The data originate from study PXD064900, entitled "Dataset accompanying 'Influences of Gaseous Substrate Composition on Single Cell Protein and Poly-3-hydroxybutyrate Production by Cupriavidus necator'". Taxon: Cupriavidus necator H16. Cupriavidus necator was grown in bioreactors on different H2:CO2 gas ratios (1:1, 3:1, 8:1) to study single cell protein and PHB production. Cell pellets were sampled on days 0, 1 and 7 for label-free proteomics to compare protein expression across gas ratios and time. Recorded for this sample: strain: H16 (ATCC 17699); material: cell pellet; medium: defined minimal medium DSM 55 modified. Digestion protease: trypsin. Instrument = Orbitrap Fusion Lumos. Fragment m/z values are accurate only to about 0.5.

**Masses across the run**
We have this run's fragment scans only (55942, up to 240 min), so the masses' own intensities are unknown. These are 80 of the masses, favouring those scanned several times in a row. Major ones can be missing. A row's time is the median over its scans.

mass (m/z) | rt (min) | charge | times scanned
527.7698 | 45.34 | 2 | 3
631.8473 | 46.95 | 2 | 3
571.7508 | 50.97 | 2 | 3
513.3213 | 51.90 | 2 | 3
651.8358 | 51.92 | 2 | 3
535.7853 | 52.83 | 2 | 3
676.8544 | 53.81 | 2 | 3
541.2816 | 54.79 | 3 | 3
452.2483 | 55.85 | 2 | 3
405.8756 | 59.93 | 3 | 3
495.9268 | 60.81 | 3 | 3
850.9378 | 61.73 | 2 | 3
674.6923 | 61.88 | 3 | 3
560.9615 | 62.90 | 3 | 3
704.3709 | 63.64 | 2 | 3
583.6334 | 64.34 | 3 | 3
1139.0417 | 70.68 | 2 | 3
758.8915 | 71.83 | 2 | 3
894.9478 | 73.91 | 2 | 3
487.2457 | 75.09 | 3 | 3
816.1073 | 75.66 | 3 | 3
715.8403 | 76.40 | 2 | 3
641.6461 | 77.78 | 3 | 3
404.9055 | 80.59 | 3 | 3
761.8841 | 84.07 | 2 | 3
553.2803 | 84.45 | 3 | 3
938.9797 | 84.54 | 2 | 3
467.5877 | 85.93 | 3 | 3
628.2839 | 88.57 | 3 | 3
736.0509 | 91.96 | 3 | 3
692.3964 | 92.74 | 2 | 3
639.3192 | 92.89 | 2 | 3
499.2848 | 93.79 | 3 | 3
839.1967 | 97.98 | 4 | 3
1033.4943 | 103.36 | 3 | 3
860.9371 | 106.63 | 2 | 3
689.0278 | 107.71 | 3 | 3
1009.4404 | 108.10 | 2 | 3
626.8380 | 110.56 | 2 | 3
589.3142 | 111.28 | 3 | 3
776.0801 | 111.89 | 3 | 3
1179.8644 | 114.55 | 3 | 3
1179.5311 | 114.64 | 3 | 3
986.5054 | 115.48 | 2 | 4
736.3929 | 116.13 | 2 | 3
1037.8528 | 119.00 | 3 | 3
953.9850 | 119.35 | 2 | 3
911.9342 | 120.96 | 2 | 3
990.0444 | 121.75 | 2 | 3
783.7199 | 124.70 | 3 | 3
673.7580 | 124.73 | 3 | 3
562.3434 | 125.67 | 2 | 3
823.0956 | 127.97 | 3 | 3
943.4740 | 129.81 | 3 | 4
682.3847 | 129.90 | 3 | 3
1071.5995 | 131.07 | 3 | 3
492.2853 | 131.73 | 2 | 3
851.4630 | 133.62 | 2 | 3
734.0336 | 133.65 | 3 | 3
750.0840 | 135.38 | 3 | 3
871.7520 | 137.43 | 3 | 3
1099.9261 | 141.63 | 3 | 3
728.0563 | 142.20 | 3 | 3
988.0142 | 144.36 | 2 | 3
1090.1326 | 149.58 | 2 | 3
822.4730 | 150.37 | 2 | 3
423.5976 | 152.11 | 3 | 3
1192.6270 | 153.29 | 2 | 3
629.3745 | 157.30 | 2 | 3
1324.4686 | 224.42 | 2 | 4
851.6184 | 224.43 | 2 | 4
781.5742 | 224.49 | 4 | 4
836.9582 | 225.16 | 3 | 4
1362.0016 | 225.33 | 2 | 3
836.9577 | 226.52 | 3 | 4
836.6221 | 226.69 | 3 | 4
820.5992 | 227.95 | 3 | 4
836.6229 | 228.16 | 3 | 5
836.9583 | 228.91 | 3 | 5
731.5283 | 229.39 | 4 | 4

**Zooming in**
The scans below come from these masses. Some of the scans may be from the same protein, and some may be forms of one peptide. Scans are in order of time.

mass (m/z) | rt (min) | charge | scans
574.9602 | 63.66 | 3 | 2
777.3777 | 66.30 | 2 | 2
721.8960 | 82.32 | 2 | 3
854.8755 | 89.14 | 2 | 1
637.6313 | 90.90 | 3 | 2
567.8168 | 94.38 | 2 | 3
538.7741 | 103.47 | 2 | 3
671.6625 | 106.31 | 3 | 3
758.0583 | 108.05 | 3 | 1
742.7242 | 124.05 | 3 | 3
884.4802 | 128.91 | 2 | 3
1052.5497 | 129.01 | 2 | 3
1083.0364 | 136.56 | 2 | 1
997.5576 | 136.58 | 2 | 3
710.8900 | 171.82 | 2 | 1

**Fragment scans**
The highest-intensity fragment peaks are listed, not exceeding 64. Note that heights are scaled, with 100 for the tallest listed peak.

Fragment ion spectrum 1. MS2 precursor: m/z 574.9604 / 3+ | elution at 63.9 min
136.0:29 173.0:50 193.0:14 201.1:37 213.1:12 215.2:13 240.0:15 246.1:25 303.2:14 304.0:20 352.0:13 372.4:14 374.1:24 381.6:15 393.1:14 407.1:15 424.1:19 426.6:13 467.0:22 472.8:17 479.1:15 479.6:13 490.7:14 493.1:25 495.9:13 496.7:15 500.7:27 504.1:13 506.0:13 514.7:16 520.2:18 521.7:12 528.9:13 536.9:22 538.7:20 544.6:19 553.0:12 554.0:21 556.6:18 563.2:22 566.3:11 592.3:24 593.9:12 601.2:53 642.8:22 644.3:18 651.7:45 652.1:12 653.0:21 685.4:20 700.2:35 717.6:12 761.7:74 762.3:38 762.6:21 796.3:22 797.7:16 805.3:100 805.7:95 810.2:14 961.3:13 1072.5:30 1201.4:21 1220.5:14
Potential peptides:
#1 LSGYTEDEKVNIAQR (prob. 99%)
Interpreted peaks: 136.0 -> Imm-Y | 173.0 -> a2 | 201.1 -> b2 | 240.0 -> b3-H2O | 303.2 -> y2 | 374.1 -> y3 | 393.1 -> a4 | 479.1 -> y8 2+ | 504.1 -> b5-H2O | 536.9 -> y9 2+ | 601.2 -> y5 | 651.7 -> y11 2+ | 700.2 -> y6 | 761.7 -> y13 2+ | 805.3 -> y14 2+ | 1072.5 -> y9 | 1201.4 -> y10

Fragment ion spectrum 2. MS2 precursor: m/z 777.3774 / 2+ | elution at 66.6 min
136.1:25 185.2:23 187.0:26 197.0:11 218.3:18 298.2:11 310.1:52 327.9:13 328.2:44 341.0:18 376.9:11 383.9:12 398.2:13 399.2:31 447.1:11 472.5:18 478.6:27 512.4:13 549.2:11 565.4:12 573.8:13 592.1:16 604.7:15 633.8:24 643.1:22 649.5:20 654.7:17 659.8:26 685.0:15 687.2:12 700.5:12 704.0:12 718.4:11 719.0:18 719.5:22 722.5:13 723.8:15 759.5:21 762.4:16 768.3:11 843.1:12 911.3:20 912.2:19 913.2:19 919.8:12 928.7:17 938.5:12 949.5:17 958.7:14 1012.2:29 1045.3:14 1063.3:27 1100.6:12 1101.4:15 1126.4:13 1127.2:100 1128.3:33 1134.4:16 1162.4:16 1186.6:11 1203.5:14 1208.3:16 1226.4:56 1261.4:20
Potential peptides:
#1 ITLVDTGSETM[Oxidation]TGGR (prob. 90%)
Interpreted peaks: 187.0 -> a2 | 197.0 -> b2-H2O | 310.1 -> b3-H2O | 328.2 -> b3 | 399.2 -> a4 | 643.1 -> b6 | 768.3 -> precursor-H2O 2+ | 911.3 -> y9 | 1012.2 -> y10 | 1127.2 -> y11 | 1128.3 -> y11 13C | 1226.4 -> y12

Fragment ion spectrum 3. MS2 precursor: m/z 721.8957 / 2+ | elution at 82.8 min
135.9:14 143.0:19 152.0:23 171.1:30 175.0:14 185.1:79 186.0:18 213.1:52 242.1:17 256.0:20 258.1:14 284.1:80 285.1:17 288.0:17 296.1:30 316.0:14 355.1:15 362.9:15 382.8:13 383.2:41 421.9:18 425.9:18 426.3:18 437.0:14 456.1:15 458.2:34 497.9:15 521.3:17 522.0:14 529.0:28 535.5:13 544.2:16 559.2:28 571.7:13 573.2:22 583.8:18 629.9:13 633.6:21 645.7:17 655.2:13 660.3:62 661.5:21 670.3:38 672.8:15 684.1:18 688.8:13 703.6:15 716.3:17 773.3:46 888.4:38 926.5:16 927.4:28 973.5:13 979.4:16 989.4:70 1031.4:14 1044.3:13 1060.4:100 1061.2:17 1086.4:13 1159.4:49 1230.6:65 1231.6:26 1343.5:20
Potential peptides:
#1 VIAVATDITTPEGR (prob. 99%)
Interpreted peaks: 175.0 -> y1 | 185.1 -> a2 | 213.1 -> b2 | 284.1 -> b3 | 355.1 -> a4 | 383.2 -> b4 | 426.3 -> a5 | 458.2 -> y4 | 559.2 -> y5 | 660.3 -> y6 | 670.3 -> b7 | 773.3 -> y7 | 888.4 -> y8 | 989.4 -> y9 | 1060.4 -> y10 | 1061.2 -> y10 13C | 1159.4 -> y11 | 1230.6 -> y12 | 1231.6 -> y12 13C

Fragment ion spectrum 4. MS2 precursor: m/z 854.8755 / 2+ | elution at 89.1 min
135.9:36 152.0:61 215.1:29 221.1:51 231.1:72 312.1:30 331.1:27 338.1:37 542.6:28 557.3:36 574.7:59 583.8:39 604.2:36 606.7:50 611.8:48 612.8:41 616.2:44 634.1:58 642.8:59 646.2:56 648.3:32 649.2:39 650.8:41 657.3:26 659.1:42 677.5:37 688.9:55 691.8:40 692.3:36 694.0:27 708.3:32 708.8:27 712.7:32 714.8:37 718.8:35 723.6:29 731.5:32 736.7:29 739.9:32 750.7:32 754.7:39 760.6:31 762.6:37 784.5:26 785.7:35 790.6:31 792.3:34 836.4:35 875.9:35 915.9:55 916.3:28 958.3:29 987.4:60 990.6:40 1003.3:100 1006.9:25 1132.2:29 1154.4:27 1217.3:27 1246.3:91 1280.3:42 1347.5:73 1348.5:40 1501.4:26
Potential peptides:
#1 FTLTDQSDDGAGYYR (prob. 90%)
Interpreted peaks: 135.9 -> Imm-Y | 221.1 -> a2 | 231.1 -> b2-H2O | 338.1 -> y2 | 916.3 -> y8 | 1003.3 -> y9 | 1246.3 -> y11 | 1347.5 -> y12 | 1348.5 -> y12 13C

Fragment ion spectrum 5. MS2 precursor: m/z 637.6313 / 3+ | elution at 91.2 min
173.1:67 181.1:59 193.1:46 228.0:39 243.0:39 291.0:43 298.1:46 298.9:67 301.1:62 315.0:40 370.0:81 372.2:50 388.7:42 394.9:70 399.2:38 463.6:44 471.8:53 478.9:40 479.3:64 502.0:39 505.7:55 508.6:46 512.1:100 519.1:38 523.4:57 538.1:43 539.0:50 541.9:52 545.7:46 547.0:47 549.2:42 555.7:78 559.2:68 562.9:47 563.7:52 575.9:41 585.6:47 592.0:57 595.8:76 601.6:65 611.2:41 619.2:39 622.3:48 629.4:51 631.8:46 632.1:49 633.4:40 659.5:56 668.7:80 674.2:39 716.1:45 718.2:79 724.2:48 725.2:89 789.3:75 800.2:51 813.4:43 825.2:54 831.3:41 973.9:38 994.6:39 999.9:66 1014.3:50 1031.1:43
Potential peptides: none found

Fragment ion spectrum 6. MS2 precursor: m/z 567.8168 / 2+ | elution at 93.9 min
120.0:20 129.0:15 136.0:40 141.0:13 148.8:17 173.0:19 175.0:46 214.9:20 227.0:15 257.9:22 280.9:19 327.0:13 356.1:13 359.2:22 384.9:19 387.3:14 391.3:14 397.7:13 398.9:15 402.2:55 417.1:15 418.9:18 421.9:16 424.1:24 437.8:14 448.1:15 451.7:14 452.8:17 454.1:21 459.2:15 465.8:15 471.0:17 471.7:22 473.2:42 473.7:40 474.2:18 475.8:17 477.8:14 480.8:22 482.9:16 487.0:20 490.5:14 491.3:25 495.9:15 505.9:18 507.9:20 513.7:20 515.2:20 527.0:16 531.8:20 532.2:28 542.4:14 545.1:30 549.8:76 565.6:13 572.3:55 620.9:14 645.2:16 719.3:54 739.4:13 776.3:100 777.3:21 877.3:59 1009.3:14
Potential peptides:
#1 SGLTGFVAGVAR (prob. 99%)
Interpreted peaks: 120.0 -> Imm-F | 175.0 -> y1 | 257.9 -> b3 | 359.2 -> b4 | 402.2 -> y4 | 473.2 -> y5 | 495.9 -> y10 2+ | 572.3 -> y6 | 719.3 -> y7 | 776.3 -> y8 | 777.3 -> y8 13C | 877.3 -> y9

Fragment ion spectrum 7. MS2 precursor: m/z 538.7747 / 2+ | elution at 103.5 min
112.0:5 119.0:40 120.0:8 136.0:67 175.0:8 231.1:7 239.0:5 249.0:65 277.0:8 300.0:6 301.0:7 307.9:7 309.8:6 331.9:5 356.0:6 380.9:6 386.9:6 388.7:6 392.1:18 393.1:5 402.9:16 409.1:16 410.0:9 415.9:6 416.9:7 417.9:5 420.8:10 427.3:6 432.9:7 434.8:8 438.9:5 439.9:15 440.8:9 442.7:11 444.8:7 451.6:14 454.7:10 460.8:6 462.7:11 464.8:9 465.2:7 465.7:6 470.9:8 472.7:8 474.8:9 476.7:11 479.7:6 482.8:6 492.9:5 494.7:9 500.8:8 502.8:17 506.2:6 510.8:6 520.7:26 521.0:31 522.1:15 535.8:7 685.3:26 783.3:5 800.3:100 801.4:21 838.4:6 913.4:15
Potential peptides:
#1 YIDYLFSR (prob. 99%)
Interpreted peaks: 120.0 -> Imm-F | 175.0 -> y1 | 249.0 -> a2 | 277.0 -> b2 | 392.1 -> b3 | 393.1 -> b3 13C | 409.1 -> y3 | 685.3 -> y5 | 783.3 -> y6-NH3 | 800.3 -> y6 | 801.4 -> y6 13C | 913.4 -> y7

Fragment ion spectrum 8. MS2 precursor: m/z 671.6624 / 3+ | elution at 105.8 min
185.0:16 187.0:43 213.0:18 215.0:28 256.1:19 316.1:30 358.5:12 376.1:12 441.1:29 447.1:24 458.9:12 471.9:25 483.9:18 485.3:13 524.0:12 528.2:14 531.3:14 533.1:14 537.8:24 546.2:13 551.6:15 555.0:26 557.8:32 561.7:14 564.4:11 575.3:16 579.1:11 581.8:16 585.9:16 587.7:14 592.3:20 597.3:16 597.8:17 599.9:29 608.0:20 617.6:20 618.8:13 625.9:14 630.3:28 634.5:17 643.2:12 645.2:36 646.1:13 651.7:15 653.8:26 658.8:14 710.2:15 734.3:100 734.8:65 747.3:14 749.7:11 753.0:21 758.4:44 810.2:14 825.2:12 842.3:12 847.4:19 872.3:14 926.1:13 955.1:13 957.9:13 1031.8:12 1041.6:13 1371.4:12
Potential peptides:
#1 VPDYAPPEGESLLGFHER (prob. 90%)
Interpreted peaks: 441.1 -> y3 | 528.2 -> b10 2+ or b5-H2O | 546.2 -> b5 | 643.2 -> b6 | 645.2 -> y5 | 646.1 -> y5 13C | 734.3 -> y13 2+ | 758.4 -> y6 | 957.9 -> y17 2+

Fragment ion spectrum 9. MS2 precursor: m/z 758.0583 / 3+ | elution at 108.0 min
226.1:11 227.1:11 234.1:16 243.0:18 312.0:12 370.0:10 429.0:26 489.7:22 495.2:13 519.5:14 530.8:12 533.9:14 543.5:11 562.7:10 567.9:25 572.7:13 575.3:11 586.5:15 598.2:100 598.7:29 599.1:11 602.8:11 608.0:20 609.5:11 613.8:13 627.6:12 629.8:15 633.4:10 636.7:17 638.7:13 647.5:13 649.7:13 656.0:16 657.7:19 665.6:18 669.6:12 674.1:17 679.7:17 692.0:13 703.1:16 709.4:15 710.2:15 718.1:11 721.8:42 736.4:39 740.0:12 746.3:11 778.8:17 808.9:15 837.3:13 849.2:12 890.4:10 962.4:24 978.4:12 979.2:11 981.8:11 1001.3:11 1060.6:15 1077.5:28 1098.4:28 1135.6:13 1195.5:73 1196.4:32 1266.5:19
Potential peptides:
#1 NKPAPQNLDVPPYQFLTDSK (prob. 99%)
Interpreted peaks: 226.1 -> b2-NH3 | 234.1 -> y2 | 243.0 -> b2 | 489.7 -> b9 2+ | 598.2 -> y10 2+ | 718.1 -> b13 2+ | 962.4 -> b17 2+ | 978.4 -> b9 | 1001.3 -> y8 | 1077.5 -> b10 | 1098.4 -> y9 | 1195.5 -> y10 | 1196.4 -> y10 13C

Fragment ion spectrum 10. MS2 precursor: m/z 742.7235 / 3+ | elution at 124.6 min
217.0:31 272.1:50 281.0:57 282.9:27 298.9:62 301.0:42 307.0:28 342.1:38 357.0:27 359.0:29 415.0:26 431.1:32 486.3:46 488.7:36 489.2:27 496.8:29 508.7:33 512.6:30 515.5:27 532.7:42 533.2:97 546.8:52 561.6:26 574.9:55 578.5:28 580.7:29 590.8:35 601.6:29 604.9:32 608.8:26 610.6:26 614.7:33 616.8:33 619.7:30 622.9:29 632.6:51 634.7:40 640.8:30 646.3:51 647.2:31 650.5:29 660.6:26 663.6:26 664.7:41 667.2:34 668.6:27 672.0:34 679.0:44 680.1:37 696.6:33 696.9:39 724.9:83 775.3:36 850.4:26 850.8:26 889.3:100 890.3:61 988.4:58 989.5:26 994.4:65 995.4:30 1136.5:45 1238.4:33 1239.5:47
Potential peptides:
#1 VPALKPADDSPFVNEIFNPR (prob. 90%)
Interpreted peaks: 272.1 -> y2 | 489.2 -> b10-NH3 2+ or b10-H2O 2+ | 533.2 -> y4 | 546.8 -> b11 2+ | 616.8 -> y10 2+ | 619.7 -> b12 2+ | 646.3 -> y5 | 775.3 -> y6 or y13 2+ | 850.4 -> y15-H2O 2+ | 889.3 -> y7 | 890.3 -> y7 13C | 988.4 -> y8 | 989.5 -> y8 13C | 994.4 -> b10 | 995.4 -> b10 13C

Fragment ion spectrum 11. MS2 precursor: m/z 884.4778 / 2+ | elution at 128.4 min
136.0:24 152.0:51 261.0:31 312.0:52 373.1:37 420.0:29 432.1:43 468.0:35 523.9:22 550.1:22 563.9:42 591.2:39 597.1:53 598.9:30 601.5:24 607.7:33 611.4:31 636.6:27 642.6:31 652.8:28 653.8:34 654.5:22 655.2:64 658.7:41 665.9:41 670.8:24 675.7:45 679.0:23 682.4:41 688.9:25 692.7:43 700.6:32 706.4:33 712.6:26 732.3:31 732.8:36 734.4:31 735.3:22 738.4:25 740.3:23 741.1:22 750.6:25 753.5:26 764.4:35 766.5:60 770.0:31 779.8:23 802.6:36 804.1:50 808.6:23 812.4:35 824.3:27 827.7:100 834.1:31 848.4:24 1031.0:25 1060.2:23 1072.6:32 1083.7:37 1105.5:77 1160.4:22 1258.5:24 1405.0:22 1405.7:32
Potential peptides:
#1 IPPEILTSLSGIDEAGR (prob. 99%)
Interpreted peaks: 432.1 -> y4 | 550.1 -> b5 | 764.4 -> b7 | 779.8 -> y15 2+ | 804.1 -> y8 | 1105.5 -> y11

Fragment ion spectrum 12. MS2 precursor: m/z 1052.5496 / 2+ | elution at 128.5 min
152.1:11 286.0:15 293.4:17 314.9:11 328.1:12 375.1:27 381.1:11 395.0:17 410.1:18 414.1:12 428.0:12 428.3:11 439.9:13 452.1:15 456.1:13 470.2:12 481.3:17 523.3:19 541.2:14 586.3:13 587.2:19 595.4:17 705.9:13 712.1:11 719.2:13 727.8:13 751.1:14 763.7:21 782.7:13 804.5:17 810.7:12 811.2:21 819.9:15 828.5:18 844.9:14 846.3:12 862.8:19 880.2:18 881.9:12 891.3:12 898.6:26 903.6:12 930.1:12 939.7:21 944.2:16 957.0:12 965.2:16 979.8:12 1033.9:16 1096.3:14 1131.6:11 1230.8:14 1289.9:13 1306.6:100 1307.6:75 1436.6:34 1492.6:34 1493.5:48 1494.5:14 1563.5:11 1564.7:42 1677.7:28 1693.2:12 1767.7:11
Potential peptides:
#1 ALATALAGEPIDAVYASDLSR (prob. 90%)
Interpreted peaks: 375.1 -> y3 | 410.1 -> b5-H2O | 428.0 -> b5 | 523.3 -> b6-H2O | 541.2 -> b6 | 811.2 -> y7 | 1096.3 -> y10 | 1306.6 -> y12 | 1307.6 -> y12 13C | 1492.6 -> y14 | 1563.5 -> y15

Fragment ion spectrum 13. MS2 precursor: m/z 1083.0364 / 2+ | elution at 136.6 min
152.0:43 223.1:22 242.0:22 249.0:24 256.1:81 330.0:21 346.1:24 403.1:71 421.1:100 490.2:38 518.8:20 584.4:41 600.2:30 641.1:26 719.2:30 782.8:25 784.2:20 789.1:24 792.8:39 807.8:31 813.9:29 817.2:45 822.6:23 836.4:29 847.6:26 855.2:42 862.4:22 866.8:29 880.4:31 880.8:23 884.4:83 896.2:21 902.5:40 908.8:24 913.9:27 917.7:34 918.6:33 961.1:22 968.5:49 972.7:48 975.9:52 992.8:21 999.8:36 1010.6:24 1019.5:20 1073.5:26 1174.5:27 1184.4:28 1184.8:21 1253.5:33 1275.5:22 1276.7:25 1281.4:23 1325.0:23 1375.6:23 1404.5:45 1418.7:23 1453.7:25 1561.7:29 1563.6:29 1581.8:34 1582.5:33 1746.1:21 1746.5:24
Potential peptides:
#1 HAGYITGQNILLDGGAYPGTF (prob. 60%)
Interpreted peaks: 249.0 -> y2-H2O or b3-NH3 | 421.1 -> y4 | 584.4 -> y5 | 884.4 -> y9 | 1453.7 -> b14 | 1581.8 -> b16

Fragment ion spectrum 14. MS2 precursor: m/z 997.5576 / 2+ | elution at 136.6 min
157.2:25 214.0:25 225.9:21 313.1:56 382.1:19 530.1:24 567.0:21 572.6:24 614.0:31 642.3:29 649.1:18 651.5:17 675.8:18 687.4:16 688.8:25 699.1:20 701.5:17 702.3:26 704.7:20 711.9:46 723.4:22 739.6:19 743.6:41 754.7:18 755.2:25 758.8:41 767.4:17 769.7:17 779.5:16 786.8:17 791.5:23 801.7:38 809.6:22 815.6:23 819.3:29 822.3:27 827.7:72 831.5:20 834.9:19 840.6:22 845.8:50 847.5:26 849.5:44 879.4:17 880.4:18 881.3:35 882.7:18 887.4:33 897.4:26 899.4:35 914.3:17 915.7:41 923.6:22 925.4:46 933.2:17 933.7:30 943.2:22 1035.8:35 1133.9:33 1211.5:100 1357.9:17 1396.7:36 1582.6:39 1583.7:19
Potential peptides:
#1 NVVVSVGGAPSIPDAFVPLR (prob. 90%)
Interpreted peaks: 214.0 -> b2 | 313.1 -> b3 | 699.1 -> y14 2+ | 702.3 -> y6 | 755.2 -> a9 | 880.4 -> b10 | 897.4 -> y8-NH3 | 914.3 -> y8 | 1211.5 -> y11 | 1396.7 -> y14 | 1582.6 -> y16 | 1583.7 -> y16 13C

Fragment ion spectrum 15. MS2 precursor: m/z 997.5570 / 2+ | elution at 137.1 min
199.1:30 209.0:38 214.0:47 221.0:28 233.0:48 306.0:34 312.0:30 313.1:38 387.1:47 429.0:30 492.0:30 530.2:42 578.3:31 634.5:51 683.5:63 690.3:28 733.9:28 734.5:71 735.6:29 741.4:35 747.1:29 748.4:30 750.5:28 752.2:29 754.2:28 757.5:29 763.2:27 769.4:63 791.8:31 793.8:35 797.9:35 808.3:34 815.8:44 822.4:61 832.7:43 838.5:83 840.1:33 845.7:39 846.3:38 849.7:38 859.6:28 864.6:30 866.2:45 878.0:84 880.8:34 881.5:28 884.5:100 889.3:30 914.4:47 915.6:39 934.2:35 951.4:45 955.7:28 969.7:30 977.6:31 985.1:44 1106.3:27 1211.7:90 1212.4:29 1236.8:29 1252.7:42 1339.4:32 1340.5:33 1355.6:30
The same precursor as scan 14. The peaks in common include scan 14's b2, b3, y8 and y11.
Potential peptides:
#1 NVVVSVGGAPSIPDAFVPLR (prob. 90%)
Interpreted peaks: 214.0 -> b2 | 313.1 -> b3 | 748.4 -> y15 2+ | 791.8 -> y16 2+ | 914.4 -> y8 | 1211.7 -> y11 | 1339.4 -> y13 | 1340.5 -> y13 13C

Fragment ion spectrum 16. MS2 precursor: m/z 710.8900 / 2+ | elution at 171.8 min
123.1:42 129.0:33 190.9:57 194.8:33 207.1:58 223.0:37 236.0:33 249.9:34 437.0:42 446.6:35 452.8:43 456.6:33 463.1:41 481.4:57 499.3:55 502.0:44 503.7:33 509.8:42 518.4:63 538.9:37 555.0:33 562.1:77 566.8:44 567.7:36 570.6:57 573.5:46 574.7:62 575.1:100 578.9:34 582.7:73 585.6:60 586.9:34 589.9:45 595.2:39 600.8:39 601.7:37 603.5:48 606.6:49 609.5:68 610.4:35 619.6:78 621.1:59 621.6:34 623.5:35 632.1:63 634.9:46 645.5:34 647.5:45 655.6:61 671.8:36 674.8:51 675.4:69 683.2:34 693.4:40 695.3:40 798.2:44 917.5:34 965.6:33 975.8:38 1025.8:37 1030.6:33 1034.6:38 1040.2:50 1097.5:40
Potential peptides: unidentified

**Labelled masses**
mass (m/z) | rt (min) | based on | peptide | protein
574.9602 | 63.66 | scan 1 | LSGYTEDEKVNIAQR | lon
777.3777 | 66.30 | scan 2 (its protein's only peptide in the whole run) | ITLVDTGSETM[Oxidation]TGGR | rfbF (rests on one peptide)
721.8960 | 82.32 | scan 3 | VIAVATDITTPEGR | Dehydrogenase with different specificities (Related to short-chain alcohol dehydrogenases) (Q0KD44)
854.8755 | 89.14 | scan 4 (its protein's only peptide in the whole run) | FTLTDQSDDGAGYYR | Tetratricopeptide repeat protein (Q0K5N5) (rests on one peptide)
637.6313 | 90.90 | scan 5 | no label | -
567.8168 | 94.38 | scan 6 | SGLTGFVAGVAR | Dehydrogenase with different specificities (Related to short-chain alcohol dehydrogenases) (Q0KD44)
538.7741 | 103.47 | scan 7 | YIDYLFSR | pvdA
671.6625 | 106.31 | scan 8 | VPDYAPPEGESLLGFHER | pgam2
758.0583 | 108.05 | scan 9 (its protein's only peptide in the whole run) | NKPAPQNLDVPPYQFLTDSK | qcrA (rests on one peptide)
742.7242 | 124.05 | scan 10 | VPALKPADDSPFVNEIFNPR | pvdA
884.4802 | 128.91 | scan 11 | IPPEILTSLSGIDEAGR | lon
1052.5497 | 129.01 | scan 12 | ALATALAGEPIDAVYASDLSR | pgam2
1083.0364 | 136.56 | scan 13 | HAGYITGQNILLDGGAYPGTF (uncertain) | Dehydrogenase with different specificities (Related to short-chain alcohol dehydrogenases) (Q0KD44), if the peptide is right
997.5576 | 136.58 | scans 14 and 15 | NVVVSVGGAPSIPDAFVPLR | pvdA
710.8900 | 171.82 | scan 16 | no label | -

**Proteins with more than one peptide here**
- Scans 1 and 11: 2 peptides of Lon protease (lon, Q0KBK2). These scans cover residues 152-168 and 493-507 of its 804 residues.
- Scans 3 and 6: 2 peptides of Dehydrogenase with different specificities (Related to short-chain alcohol dehydrogenases) (H16_A0931, Q0KD44). These scans cover residues 59-72 and 161-172 of its 262 residues. Scan 13 may belong here too.
- Scans 7, 10, 14 and 15: 3 peptides of Lysine/ornithine N-monooxygenase (pvdA, Q0K0K9). These scans cover residues 175-194 and 252-279 of its 466 residues.
- Scans 8 and 12: 2 peptides of Histidine phosphatase family protein (pgam2, Q0KEC8). These scans cover residues 49-69 and 122-139 of its 224 residues.